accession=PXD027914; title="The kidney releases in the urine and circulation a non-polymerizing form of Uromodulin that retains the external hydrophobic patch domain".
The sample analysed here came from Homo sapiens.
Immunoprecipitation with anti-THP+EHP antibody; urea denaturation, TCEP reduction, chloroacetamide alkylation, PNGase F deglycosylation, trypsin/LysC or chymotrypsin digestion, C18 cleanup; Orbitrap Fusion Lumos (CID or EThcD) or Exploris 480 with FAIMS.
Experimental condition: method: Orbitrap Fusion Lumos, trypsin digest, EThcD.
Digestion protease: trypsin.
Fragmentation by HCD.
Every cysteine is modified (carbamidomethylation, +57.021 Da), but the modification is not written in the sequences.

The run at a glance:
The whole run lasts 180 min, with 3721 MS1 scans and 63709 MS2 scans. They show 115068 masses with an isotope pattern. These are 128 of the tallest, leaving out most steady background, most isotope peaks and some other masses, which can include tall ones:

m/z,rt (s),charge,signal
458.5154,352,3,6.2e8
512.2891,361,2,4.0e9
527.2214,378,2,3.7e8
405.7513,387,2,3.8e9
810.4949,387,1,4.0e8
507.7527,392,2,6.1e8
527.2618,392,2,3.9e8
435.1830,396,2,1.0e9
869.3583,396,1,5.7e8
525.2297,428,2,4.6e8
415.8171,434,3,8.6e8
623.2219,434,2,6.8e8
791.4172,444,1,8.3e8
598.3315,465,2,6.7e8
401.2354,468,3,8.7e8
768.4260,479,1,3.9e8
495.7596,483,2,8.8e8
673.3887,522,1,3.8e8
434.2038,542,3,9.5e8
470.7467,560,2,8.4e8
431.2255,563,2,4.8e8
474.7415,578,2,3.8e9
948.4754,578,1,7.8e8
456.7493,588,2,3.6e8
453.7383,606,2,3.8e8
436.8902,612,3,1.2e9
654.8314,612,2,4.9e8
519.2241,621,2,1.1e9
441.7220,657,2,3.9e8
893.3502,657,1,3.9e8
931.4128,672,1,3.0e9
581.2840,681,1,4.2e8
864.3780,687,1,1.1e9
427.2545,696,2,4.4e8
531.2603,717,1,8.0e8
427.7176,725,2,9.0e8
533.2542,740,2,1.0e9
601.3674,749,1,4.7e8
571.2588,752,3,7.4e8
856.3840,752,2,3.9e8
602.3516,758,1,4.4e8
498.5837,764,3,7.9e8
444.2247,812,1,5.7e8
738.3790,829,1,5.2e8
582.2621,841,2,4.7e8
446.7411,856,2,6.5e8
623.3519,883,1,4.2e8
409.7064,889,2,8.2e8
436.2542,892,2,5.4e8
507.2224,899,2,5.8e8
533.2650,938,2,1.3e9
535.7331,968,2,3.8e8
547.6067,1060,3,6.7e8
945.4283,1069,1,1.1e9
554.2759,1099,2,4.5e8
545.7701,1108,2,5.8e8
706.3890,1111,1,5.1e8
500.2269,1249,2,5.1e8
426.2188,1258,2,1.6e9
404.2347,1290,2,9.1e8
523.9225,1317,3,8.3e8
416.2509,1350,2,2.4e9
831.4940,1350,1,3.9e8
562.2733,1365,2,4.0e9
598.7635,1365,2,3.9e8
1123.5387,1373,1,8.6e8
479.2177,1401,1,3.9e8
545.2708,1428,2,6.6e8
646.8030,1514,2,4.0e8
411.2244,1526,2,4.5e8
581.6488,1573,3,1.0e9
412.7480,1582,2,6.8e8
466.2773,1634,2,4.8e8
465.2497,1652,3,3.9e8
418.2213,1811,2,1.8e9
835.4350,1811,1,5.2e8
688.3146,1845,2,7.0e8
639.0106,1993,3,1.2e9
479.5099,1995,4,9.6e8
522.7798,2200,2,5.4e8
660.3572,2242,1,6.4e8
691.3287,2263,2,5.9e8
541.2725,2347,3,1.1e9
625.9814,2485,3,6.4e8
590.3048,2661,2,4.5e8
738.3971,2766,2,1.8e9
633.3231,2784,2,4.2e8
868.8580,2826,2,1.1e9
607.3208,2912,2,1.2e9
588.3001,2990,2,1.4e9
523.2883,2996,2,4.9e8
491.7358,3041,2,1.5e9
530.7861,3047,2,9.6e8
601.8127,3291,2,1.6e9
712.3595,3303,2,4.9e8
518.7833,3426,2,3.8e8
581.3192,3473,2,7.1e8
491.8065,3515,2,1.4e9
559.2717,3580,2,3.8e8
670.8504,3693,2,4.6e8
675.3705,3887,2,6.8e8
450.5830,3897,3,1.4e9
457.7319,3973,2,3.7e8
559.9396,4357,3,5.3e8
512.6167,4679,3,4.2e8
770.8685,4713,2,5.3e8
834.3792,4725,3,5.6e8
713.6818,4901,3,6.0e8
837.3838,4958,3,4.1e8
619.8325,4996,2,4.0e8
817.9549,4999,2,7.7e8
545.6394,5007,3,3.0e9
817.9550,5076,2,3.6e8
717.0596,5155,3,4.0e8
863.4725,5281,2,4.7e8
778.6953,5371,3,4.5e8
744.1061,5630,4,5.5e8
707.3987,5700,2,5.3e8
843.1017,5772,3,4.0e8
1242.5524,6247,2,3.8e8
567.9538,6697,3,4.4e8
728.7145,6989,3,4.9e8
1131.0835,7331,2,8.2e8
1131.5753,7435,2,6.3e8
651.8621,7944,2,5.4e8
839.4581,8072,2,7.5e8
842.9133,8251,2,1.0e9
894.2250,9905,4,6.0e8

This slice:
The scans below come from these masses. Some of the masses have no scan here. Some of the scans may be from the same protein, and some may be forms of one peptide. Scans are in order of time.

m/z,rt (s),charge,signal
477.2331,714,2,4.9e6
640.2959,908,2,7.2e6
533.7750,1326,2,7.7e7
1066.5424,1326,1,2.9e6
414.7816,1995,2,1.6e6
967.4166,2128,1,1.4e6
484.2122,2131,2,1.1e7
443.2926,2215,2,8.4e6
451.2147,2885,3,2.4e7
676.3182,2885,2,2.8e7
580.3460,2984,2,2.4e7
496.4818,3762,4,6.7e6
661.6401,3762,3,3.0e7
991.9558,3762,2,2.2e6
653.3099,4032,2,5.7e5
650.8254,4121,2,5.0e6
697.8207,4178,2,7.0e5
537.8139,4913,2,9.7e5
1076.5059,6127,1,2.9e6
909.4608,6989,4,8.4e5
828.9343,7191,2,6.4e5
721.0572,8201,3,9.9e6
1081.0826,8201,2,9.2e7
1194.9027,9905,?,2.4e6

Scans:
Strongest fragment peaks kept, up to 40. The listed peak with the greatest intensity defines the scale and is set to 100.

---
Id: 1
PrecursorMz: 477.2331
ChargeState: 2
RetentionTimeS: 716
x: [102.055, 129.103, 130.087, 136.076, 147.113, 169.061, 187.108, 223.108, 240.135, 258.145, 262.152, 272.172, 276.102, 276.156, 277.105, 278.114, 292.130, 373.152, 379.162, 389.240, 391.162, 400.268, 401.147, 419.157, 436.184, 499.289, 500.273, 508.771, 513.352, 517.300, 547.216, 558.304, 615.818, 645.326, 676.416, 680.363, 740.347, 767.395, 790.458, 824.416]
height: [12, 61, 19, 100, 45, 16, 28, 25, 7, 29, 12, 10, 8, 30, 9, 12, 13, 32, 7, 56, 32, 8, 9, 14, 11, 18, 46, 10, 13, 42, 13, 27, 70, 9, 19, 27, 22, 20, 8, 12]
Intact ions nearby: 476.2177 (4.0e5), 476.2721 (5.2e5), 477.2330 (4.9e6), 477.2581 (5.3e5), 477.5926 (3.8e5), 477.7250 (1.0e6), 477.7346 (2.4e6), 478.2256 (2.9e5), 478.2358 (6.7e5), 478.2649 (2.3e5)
Identified fragments: 147.113 [y1]; 276.156 [y2]; 389.240 [y3]; 517.300 [y4]; 680.363 [y5]; 767.395 [y6]; 824.416 [y7]; 129.103 [y1-H2O]; 130.087 [y1-NH3]; 258.145 [y2-H2O]; 499.289 [y4-H2O]; 500.273 [y4-NH3]; 169.061 [b2-H2O]; 419.157 [b4-H2O]; 547.216 [b5-H2O]; 102.055 [a1]; 292.130 [internal YQ]; 379.162 [internal SYQ]; 436.184 [internal GSYQ]; 136.076 [imm(Y)]
Suggested sequence: EGSYQLEK (99%)
From: Plasma serine protease inhibitor (SERPINA5, P05154)

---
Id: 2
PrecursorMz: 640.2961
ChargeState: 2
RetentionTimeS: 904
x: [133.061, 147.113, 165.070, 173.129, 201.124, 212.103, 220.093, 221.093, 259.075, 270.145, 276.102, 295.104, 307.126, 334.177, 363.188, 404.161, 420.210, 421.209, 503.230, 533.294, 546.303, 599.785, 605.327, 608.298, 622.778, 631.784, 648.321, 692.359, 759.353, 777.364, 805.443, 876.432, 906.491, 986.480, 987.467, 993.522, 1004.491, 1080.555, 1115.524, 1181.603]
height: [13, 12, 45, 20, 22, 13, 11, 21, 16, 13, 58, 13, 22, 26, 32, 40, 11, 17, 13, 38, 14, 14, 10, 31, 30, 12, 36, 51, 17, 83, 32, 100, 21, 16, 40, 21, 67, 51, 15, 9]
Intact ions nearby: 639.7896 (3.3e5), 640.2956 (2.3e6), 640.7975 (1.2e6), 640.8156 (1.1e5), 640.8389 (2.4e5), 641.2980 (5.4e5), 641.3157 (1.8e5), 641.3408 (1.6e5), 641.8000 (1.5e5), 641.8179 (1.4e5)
Identified fragments: 147.113 [y1]; 363.188 [y3]; 533.294 [y5]; 648.321 [y6]; 777.364 [y7]; 876.432 [y8]; 1004.491 [y9]; 276.102 [b2]; 404.161 [b3]; 503.230 [b4]; 759.353 [y7-H2O]; 986.480 [y9-H2O]; 987.467 [y9-NH3]; 1115.524 [y10-NH3]; 212.103 [b2-CH4SO]; 259.075 [b2-NH3]; 608.298 [precursor-CH4SO++]; 631.784 [precursor-NH3++]; 173.129 [internal LS-CO]; 201.124 [internal LS]
Suggested sequence: M(ox)QQVEN(deam)GLSEK (99%)
From: Plasma serine protease inhibitor (SERPINA5, P05154)

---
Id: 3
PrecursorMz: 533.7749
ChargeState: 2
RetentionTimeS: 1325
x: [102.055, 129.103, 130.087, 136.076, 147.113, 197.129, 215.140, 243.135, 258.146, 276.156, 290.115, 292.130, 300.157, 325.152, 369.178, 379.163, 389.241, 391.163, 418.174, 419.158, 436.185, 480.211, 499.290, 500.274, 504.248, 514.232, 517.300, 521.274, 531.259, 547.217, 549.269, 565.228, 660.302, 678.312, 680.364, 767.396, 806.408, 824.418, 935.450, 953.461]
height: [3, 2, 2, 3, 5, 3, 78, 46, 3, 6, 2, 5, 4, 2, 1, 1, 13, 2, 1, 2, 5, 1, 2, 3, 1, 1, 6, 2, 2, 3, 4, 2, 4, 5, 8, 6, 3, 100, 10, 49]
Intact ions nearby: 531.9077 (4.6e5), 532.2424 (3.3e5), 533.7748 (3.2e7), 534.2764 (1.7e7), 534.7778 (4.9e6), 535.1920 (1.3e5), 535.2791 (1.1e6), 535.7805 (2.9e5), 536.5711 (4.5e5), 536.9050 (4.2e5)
Compared with scan 1, the neutral mass is about 113.08 Da heavier. Recurring here: scan 1's y1, y2, y3, y4, y5, y6 and y7.
Identified fragments: 147.113 [y1]; 276.156 [y2]; 389.241 [y3]; 517.300 [y4]; 680.364 [y5]; 767.396 [y6]; 824.418 [y7]; 953.461 [y8]; 243.135 [b2]; 300.157 [b3]; 678.312 [b6]; 129.103 [y1-H2O]; 130.087 [y1-NH3]; 258.146 [y2-H2O]; 499.290 [y4-H2O]; 500.274 [y4-NH3]; 806.408 [y7-H2O]; 935.450 [y8-H2O]; 369.178 [b4-H2O]; 660.302 [b6-H2O]; 215.140 [a2]; 292.130 [internal YQ]; 379.163 [internal SYQ]; 436.185 [internal GSYQ]; 102.055 [imm(E)]; 136.076 [imm(Y)]
Suggested sequence: IEGSYQLEK (99%)
From: Plasma serine protease inhibitor (SERPINA5, P05154)

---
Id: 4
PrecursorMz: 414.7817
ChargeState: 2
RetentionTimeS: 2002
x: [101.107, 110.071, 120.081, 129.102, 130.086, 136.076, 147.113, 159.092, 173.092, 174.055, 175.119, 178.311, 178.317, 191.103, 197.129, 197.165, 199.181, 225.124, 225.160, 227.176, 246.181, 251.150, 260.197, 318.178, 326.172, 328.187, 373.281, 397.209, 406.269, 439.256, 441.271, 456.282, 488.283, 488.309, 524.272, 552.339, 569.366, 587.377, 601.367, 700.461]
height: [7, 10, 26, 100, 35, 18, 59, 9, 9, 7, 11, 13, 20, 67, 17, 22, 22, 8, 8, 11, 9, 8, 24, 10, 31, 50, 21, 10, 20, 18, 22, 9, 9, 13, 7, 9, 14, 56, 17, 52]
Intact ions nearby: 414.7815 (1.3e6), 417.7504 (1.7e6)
Identified fragments: 147.113 [y1]; 260.197 [y2]; 373.281 [y3]; 488.309 [y4]; 587.377 [y5]; 700.461 [y6]; 456.282 [b4]; 569.366 [b5]; 129.102 [y1-H2O]; 130.086 [y1-NH3]; 225.160 [b2-NH3]; 439.256 [b4-NH3]; 552.339 [b5-NH3]; 101.107 [a1]; 406.269 [precursor-NH3++]; 328.187 [internal IVD]; 441.271 [internal IVDL]
Suggested sequence: KIVDLLK (99%)
From: Plasma serine protease inhibitor (SERPINA5, P05154)

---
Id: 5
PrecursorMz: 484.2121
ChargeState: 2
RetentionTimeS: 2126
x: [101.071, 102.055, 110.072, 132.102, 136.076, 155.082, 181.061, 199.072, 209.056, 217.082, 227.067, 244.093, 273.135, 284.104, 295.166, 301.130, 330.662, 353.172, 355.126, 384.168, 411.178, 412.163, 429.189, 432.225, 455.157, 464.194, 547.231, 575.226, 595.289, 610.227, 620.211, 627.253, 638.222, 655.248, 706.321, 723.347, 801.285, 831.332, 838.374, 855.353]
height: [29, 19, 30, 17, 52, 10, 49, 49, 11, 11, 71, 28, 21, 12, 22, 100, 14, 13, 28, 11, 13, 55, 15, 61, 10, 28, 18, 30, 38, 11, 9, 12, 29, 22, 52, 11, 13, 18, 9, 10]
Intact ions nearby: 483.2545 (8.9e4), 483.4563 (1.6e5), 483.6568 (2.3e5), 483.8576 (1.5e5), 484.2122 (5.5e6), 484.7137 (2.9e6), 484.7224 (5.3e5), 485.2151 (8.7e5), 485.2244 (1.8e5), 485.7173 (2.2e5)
Identified fragments: 132.102 [y1]; 295.166 [y2]; 432.225 [y3]; 595.289 [y4]; 723.347 [y5]; 838.374 [y6]; 706.321 [y5-NH3]; 411.178 [y6-NH3++]; 227.067 [b2-H2O]; 355.126 [b3-H2O]; 655.248 [b5-H2O]; 102.055 [a1]; 217.082 [a2]; 244.093 [internal DQ]; 273.135 [internal YH-CO]; 301.130 [internal YH]; 429.189 [internal QYH]; 464.194 [internal YHY]; 101.071 [imm(Q)]; 110.072 [imm(H)]; 136.076 [imm(Y)]
Suggested sequence: EDQYHYL (99%)
From: Plasma serine protease inhibitor (SERPINA5, P05154)

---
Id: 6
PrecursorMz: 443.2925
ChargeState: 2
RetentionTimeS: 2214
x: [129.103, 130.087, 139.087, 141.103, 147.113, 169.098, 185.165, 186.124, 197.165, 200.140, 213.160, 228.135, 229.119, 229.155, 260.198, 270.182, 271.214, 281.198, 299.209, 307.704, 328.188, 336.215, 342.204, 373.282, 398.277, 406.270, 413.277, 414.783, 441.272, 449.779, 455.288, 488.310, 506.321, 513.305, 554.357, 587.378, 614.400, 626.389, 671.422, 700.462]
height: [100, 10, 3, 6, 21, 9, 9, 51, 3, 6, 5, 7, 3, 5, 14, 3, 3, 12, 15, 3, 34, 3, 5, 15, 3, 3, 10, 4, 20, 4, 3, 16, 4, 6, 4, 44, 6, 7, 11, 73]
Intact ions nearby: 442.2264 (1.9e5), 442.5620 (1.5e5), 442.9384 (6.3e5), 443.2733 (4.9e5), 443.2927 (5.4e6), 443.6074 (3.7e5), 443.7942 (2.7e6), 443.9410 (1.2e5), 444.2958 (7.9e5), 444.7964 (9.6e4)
Compared with scan 4, the neutral mass is about 57.02 Da heavier. Recurring here: scan 4's y1, y2, y3, y4, y5 and y6. Shifted by that mass: scan 4's b4 to 513.305 (b5 here), b5 to 626.389 (b6 here).
Identified fragments: 147.113 [y1]; 260.198 [y2]; 373.282 [y3]; 488.310 [y4]; 587.378 [y5]; 700.462 [y6]; 414.783 [y7++]; 186.124 [b2]; 299.209 [b3]; 398.277 [b4]; 513.305 [b5]; 626.389 [b6]; 129.103 [y1-H2O]; 130.087 [y1-NH3]; 406.270 [y7-NH3++]; 169.098 [b2-NH3]; 281.198 [b3-H2O]; 271.214 [a3]; 185.165 [internal IV-CO]; 213.160 [internal IV]; 229.119 [internal DL]; 328.188 [internal IVD]; 342.204 [internal DLL]; 441.272 [internal IVDL]
Suggested sequence: GKIVDLLK (99%)
From: Plasma serine protease inhibitor (SERPINA5, P05154)

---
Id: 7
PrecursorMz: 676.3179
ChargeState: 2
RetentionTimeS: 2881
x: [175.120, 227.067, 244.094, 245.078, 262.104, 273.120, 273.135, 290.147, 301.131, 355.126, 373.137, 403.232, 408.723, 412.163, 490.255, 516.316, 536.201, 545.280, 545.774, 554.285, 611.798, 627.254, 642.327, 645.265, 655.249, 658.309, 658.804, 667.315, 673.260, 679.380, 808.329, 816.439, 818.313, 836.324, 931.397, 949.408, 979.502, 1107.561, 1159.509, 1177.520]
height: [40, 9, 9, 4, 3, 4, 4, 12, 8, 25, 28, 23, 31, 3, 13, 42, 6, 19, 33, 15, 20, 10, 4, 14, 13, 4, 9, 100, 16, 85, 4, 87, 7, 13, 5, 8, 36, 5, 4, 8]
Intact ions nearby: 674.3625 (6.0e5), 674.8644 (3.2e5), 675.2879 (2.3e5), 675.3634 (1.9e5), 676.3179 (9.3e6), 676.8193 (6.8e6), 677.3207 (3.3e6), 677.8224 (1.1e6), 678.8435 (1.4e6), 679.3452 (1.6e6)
Compared with scan 5, this peptide measures about 384.21 Da heavier. Moved by the same mass: scan 5's y1 to 516.316 (y4 here), y2 to 679.380 (y5 here), y3 to 816.439 (y6 here), y4 to 979.502 (y7 here), y5 to 1107.561 (y8 here).
Identified fragments: 175.120 [y1]; 290.147 [y2]; 403.232 [y3]; 516.316 [y4]; 679.380 [y5]; 816.439 [y6]; 408.723 [y6++]; 979.502 [y7]; 490.255 [y7++]; 1107.561 [y8]; 554.285 [y8++]; 611.798 [y9++]; 245.078 [b2]; 373.137 [b3]; 536.201 [b4]; 673.260 [b5]; 836.324 [b6]; 949.408 [b7]; 1177.520 [b9]; 273.120 [y2-NH3]; 545.280 [y8-H2O++]; 545.774 [y8-NH3++]; 227.067 [b2-H2O]; 355.126 [b3-H2O]; 655.249 [b5-H2O]; 818.313 [b6-H2O]; 931.397 [b7-H2O]; 1159.509 [b9-H2O]; 645.265 [a5]; 808.329 [a6]; 667.315 [precursor-H2O++]; 244.094 [internal DQ]; 273.135 [internal YH-CO]; 301.131 [internal YH]
Suggested sequence: EDQYHYLLDR (99%)
From: Plasma serine protease inhibitor (SERPINA5, P05154)

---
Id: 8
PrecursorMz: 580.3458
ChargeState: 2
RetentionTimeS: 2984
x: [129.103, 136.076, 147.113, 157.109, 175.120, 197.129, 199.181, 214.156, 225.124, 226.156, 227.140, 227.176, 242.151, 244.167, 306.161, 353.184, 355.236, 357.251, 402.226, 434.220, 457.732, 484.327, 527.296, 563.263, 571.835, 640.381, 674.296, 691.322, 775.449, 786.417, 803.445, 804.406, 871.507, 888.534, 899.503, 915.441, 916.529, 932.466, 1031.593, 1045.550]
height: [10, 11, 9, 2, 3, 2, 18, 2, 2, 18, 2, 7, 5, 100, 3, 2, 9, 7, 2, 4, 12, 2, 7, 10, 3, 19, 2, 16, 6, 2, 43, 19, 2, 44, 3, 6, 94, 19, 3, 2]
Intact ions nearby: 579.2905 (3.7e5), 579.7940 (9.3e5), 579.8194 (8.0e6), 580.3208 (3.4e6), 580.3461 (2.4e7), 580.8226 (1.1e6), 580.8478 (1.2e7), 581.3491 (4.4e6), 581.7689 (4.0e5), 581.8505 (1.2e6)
Identified fragments: 147.113 [y1]; 244.167 [y2]; 357.251 [y3]; 527.296 [b4]; 640.381 [b5]; 803.445 [b6]; 402.226 [b6++]; 916.529 [b7]; 129.103 [y1-H2O]; 226.156 [y2-H2O]; 227.140 [y2-NH3]; 786.417 [b6-NH3]; 899.503 [b7-NH3]; 775.449 [a6]; 888.534 [a7]; 571.835 [precursor-NH3++]; 214.156 [internal QL-CO]; 242.151 [internal QL]; 136.076 [imm(Y)]
Suggested sequence: RQLELYLPK (99%)
From: Plasma serine protease inhibitor (SERPINA5, P05154)
Likely interfering peptide: LLQLQEQMR/2 at m/z 579.82, with 175.120 [y1]; 227.176 [b2]; 306.161 [y2]; 355.236 [b3]; 434.220 [y3]; 563.263 [y4]; 691.322 [y5]; 804.406 [y6]; 932.466 [y7]; 1045.550 [y8]

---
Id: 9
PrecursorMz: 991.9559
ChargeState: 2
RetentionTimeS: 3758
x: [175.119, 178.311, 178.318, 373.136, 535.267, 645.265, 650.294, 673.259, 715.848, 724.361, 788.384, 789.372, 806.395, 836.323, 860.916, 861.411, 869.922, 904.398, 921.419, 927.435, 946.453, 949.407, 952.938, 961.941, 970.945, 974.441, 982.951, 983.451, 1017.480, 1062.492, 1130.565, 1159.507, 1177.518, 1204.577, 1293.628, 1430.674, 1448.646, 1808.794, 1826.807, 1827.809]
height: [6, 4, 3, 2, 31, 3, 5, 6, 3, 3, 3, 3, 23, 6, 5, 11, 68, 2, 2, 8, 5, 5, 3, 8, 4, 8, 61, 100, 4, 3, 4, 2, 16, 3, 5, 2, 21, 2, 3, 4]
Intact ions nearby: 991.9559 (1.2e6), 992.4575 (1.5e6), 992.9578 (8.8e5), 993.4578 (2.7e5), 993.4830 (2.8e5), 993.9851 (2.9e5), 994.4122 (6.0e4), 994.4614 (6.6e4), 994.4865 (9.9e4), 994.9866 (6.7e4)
Against scan 7, the neutral mass is about 631.28 Da heavier. Shared peaks include scan 7's b3, b5, b6, b7, b9 and y1. Shifted by that mass, divided by the ion's charge: scan 7's y2 to 921.419 (y7 here), y6++ to 724.361 (y11++ here), y8++ to 869.922 (y13++ here), y9++ to 927.435 (y14++ here).
Identified fragments: 175.119 [y1]; 535.267 [y4]; 650.294 [y5]; 806.395 [y6]; 921.419 [y7]; 724.361 [y11++]; 869.922 [y13++]; 927.435 [y14++]; 373.136 [b3]; 673.259 [b5]; 836.323 [b6]; 949.407 [b7]; 1062.492 [b8]; 1177.518 [b9]; 1448.646 [b11]; 1808.794 [b14]; 788.384 [y6-H2O]; 789.372 [y6-NH3]; 904.398 [y7-NH3]; 1017.480 [y8-NH3]; 1130.565 [y9-NH3]; 1293.628 [y10-NH3]; 715.848 [y11-NH3++]; 860.916 [y13-H2O++]; 861.411 [y13-NH3++]; 1159.507 [b9-H2O]; 645.265 [a5]; 982.951 [precursor-H2O++]; 983.451 [precursor-NH3++]
Suggested sequence: EDQYHYLLDRN(deam)LSCR (99%)
From: Plasma serine protease inhibitor (SERPINA5, P05154)

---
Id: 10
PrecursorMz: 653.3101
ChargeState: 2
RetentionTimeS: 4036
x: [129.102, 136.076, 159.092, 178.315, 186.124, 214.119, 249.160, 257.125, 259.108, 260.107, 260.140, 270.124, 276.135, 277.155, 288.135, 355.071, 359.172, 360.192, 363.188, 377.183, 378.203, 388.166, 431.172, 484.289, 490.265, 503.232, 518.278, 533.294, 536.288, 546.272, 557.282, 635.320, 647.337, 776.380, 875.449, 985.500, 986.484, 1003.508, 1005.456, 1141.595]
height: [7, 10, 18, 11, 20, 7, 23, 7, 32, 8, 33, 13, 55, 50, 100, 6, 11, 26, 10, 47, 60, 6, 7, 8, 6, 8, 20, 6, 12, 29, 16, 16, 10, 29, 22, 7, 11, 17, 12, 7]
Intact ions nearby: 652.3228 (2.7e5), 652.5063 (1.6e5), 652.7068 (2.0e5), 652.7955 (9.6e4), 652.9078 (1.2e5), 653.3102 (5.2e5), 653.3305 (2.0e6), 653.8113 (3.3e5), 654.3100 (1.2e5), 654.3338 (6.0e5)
Identified fragments: 363.188 [y3]; 533.294 [y5]; 647.337 [y6]; 776.380 [y7]; 875.449 [y8]; 1003.508 [y9]; 431.172 [b3]; 129.102 [y1-H2O]; 985.500 [y9-H2O]; 986.484 [y9-NH3]; 557.282 [y10-H2O++]
Suggested sequence: (carb)-MQQVENGLSEK (80%)
From: Plasma serine protease inhibitor (SERPINA5, P05154), if the peptide is right

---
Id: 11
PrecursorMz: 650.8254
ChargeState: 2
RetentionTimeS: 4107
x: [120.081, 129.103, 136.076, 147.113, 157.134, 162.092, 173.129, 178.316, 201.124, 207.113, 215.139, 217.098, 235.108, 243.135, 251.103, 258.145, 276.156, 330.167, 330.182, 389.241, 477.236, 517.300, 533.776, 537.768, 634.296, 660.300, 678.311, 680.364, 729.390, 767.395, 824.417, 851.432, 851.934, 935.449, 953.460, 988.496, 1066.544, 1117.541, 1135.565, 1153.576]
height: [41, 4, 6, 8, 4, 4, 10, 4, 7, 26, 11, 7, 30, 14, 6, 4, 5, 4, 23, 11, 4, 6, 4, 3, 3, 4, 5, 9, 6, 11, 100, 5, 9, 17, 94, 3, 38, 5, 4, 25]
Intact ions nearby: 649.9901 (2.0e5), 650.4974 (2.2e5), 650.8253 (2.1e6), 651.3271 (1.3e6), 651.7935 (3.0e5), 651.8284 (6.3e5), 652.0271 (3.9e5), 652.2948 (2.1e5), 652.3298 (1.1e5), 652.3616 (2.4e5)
Against scan 3, the neutral mass is about 234.10 Da heavier. Recurring here: that scan's y1, y2, y3, y4, y5, y6, y7 and y8. Shifted by that mass: scan 3's b2 to 477.236 (b4 here).
Identified fragments: 147.113 [y1]; 276.156 [y2]; 389.241 [y3]; 517.300 [y4]; 680.364 [y5]; 767.395 [y6]; 824.417 [y7]; 953.460 [y8]; 1066.544 [y9]; 533.776 [y9++]; 1153.576 [y10]; 235.108 [b2]; 477.236 [b4]; 129.103 [y1-H2O]; 258.145 [y2-H2O]; 935.449 [y8-H2O]; 1135.565 [y10-H2O]; 217.098 [b2-H2O]; 330.182 [b3-H2O]; 207.113 [a2]; 173.129 [internal SI-CO]; 201.124 [internal SI]; 215.139 [internal IE-CO]; 243.135 [internal IE]; 251.103 [internal SY]; 330.167 [internal SIE]; 120.081 [imm(F)]; 136.076 [imm(Y)]
Suggested sequence: FSIEGSYQLEK (99%)
From: Plasma serine protease inhibitor (SERPINA5, P05154)

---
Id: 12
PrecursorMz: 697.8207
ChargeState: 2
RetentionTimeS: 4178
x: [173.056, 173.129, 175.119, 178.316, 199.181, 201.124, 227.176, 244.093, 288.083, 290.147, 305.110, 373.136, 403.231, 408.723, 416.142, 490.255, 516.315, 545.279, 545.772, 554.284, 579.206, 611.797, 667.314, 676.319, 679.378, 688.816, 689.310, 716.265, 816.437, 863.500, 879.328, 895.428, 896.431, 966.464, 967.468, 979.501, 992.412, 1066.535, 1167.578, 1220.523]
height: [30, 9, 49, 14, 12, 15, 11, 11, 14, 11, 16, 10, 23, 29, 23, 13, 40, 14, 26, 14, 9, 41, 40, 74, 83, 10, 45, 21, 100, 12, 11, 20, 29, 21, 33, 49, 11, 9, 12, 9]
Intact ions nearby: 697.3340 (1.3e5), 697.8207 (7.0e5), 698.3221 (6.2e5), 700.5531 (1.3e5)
Compared with scan 7, the neutral mass is about 43.01 Da heavier. The peaks in common include scan 7's y4, y5, y6, y6++, y7, y7++, y8++ and y9++. Moved by the same mass: that scan's b2 to 288.083, b3 to 416.142, b4 to 579.206, b5 to 716.265, b6 to 879.328.
Identified fragments: 175.119 [y1]; 290.147 [y2]; 403.231 [y3]; 516.315 [y4]; 679.378 [y5]; 816.437 [y6]; 408.723 [y6++]; 979.501 [y7]; 490.255 [y7++]; 554.284 [y8++]; 611.797 [y9++]; 173.056 [b1]; 288.083 [b2]; 416.142 [b3]; 579.206 [b4]; 716.265 [b5]; 879.328 [b6]; 992.412 [b7]; 1220.523 [b9]; 545.279 [y8-H2O++]; 545.772 [y8-NH3++]; 688.816 [precursor-H2O++]; 689.310 [precursor-NH3++]; 199.181 [internal LL-CO]; 227.176 [internal LL]; 244.093 [internal DQ]
Suggested sequence: (carb)-EDQYHYLLDR (90%)
From: Plasma serine protease inhibitor (SERPINA5, P05154)

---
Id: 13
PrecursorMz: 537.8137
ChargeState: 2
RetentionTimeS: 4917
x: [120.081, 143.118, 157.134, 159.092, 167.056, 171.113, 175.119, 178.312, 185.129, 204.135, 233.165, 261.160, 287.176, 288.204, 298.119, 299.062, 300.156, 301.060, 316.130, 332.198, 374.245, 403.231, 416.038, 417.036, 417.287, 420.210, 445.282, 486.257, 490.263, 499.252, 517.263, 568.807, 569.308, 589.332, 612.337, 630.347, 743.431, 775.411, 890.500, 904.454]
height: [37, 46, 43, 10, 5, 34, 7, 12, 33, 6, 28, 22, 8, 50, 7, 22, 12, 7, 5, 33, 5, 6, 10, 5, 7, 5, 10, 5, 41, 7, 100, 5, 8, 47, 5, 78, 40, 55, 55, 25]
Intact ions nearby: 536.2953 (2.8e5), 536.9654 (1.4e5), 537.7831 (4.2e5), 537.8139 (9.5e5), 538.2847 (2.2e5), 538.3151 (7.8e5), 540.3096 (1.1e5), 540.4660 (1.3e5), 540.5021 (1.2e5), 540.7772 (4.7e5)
Identified fragments: 204.135 [y2]; 420.210 [y4]; 517.263 [y5]; 630.347 [y6]; 743.431 [y7]; 890.500 [y8]; 185.129 [b2]; 332.198 [b3]; 445.282 [b4]; 499.252 [y5-H2O]; 612.337 [y6-H2O]; 157.134 [a2]; 417.287 [a4]; 233.165 [internal LF-CO]; 261.160 [internal LF]; 374.245 [internal LFI]; 120.081 [imm(F)]
Suggested sequence: ALFILPSEGK (99%)
From: Plasma serine protease inhibitor (SERPINA5, P05154)

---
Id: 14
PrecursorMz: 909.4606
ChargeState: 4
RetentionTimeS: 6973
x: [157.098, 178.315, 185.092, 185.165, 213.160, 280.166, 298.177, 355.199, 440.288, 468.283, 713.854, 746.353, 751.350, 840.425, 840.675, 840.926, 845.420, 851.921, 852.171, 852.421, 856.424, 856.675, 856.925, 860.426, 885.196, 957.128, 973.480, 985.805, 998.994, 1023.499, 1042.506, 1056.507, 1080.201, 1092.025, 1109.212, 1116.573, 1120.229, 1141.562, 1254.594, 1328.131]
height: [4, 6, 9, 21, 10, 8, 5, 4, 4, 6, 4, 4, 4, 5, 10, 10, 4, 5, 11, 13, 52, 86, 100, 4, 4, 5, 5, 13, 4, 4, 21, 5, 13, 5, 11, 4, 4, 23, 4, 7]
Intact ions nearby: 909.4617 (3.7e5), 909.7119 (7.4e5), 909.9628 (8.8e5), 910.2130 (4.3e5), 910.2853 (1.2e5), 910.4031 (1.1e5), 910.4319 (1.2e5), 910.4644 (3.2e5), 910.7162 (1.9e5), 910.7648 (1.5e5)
Identified fragments: 746.353 [y6]; 845.420 [y7]; 973.480 [y8]; 998.994 [y18++]; 1056.507 [y19++]; 1092.025 [y20++]; 1254.594 [y23++]; 1328.131 [y24++]; 985.805 [y27+++]; 1023.499 [y28+++]; 1042.506 [y29+++]; 1080.201 [y30+++]; 1109.212 [y31+++]; 1141.562 [y32+++]; 856.424 [y32++++]; 213.160 [b2]; 185.165 [a2]; 280.166 [internal LPS-H2O]; 298.177 [internal LPS]; 355.199 [internal PSLG]; 468.283 [internal PSLGI]; 856.675 [y32++++ 13C]; 856.925 [y32++++ 13C2]
Suggested sequence: VLPSLGISNVFTSHADLSGISN(deam)HSNIQVSEM(ox)VHK (45%); else VLPSLGISNVFTSHADLSGISNHSN(deam)IQVSEM(ox)VHK (35%)
From: Plasma serine protease inhibitor (SERPINA5, P05154), if the peptide is right

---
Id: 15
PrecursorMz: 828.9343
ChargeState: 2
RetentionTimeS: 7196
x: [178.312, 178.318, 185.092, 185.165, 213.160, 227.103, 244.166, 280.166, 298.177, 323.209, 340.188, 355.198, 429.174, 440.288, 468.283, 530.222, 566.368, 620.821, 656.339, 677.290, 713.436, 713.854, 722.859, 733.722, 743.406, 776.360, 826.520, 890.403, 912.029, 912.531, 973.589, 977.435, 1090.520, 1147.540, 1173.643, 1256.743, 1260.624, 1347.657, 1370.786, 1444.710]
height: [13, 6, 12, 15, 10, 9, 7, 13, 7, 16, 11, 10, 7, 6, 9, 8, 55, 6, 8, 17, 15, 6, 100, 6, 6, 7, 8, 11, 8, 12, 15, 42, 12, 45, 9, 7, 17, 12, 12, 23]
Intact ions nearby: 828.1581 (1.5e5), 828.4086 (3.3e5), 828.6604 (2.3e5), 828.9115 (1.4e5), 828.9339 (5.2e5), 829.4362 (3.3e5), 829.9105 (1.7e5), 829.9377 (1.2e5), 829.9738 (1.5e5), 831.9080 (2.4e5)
Identified fragments: 429.174 [y4]; 530.222 [y5]; 677.290 [y6]; 776.360 [y7]; 890.403 [y8]; 977.435 [y9]; 1090.520 [y10]; 1147.540 [y11]; 1260.624 [y12]; 1347.657 [y13]; 1444.710 [y14]; 722.859 [y14++]; 213.160 [b2]; 713.854 [y14-H2O++]; 185.165 [a2]; 185.092 [internal PS]; 280.166 [internal LPS-H2O]; 298.177 [internal LPS]; 355.198 [internal PSLG]; 468.283 [internal PSLGI]
Suggested sequence: VLPSLGISNVFTSHAD (99%)
From: Plasma serine protease inhibitor (SERPINA5, P05154)

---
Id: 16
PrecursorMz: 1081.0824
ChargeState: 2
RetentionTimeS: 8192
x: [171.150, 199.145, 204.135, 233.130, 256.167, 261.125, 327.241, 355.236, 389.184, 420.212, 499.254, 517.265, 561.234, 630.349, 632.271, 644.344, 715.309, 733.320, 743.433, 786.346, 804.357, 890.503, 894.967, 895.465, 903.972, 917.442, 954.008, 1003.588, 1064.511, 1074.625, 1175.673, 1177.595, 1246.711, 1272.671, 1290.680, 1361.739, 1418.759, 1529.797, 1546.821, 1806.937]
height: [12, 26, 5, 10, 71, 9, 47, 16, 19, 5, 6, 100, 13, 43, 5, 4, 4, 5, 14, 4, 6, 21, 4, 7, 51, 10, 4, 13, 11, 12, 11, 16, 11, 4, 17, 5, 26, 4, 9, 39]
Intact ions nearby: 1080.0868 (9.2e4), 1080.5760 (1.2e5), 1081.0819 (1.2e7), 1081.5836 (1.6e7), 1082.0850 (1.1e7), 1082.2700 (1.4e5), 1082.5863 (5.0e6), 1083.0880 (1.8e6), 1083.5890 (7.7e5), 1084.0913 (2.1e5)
Compared with scan 13, the neutral mass is about 1086.54 Da heavier. Shared peaks include that scan's y2, y4, y5, y6, y7 and y8.
Identified fragments: 204.135 [y2]; 420.212 [y4]; 517.265 [y5]; 630.349 [y6]; 743.433 [y7]; 890.503 [y8]; 1003.588 [y9]; 1074.625 [y10]; 1175.673 [y11]; 1246.711 [y12]; 1361.739 [y13]; 1546.821 [y15]; 1806.937 [y17]; 903.972 [y17++]; 199.145 [b2]; 256.167 [b3]; 355.236 [b4]; 499.254 [y5-H2O]; 1529.797 [y15-NH3]; 894.967 [y17-H2O++]; 895.465 [y17-NH3++]; 171.150 [a2]; 327.241 [a4]; 233.130 [internal PY-CO]; 261.125 [internal PY]; 389.184 [internal PYQ]; 561.234 [internal PYQGN(deam)]; 632.271 [internal PYQGN(deam)A]
Suggested sequence: VVGVPYQGN(deam)ATALFILPSEGK (99%)
From: Plasma serine protease inhibitor (SERPINA5, P05154)

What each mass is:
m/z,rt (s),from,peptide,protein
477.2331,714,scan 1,EGSYQLEK,SERPINA5
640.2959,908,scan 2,M(ox)QQVEN(deam)GLSEK,SERPINA5
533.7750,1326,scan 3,IEGSYQLEK,SERPINA5
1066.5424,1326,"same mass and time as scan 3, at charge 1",IEGSYQLEK,SERPINA5
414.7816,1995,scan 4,KIVDLLK,SERPINA5
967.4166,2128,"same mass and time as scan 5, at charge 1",EDQYHYL,SERPINA5
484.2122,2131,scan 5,EDQYHYL,SERPINA5
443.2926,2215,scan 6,GKIVDLLK,SERPINA5
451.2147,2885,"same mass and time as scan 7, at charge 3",EDQYHYLLDR,SERPINA5
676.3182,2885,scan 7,EDQYHYLLDR,SERPINA5
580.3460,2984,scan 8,RQLELYLPK,SERPINA5
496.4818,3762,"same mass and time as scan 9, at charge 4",EDQYHYLLDRN(deam)LSCR,SERPINA5
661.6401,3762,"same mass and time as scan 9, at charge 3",EDQYHYLLDRN(deam)LSCR,SERPINA5
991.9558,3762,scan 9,EDQYHYLLDRN(deam)LSCR,SERPINA5
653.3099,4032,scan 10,(carb)-MQQVENGLSEK (uncertain),"SERPINA5, if the peptide is right"
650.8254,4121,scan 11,FSIEGSYQLEK,SERPINA5
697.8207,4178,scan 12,(carb)-EDQYHYLLDR,SERPINA5
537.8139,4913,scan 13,ALFILPSEGK,SERPINA5
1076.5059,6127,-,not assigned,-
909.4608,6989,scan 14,VLPSLGISNVFTSHADLSGISN(deam)HSNIQVSEM(ox)VHK (only a guess),"SERPINA5, if the peptide is right"
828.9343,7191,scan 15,VLPSLGISNVFTSHAD,SERPINA5
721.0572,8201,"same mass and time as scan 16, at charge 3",VVGVPYQGN(deam)ATALFILPSEGK,SERPINA5
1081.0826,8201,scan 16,VVGVPYQGN(deam)ATALFILPSEGK,SERPINA5
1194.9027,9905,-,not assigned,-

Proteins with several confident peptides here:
- Scans 1, 2, 3, 4, 5, 6, 7, 8, 9, 11, 12, 13, 15 and 16: 13 peptides of Plasma serine protease inhibitor (SERPINA5, P05154). These scans cover residues 182-189, 239-285 and 297-332 of its 406 residues. Scans 10 and 14 may belong here too.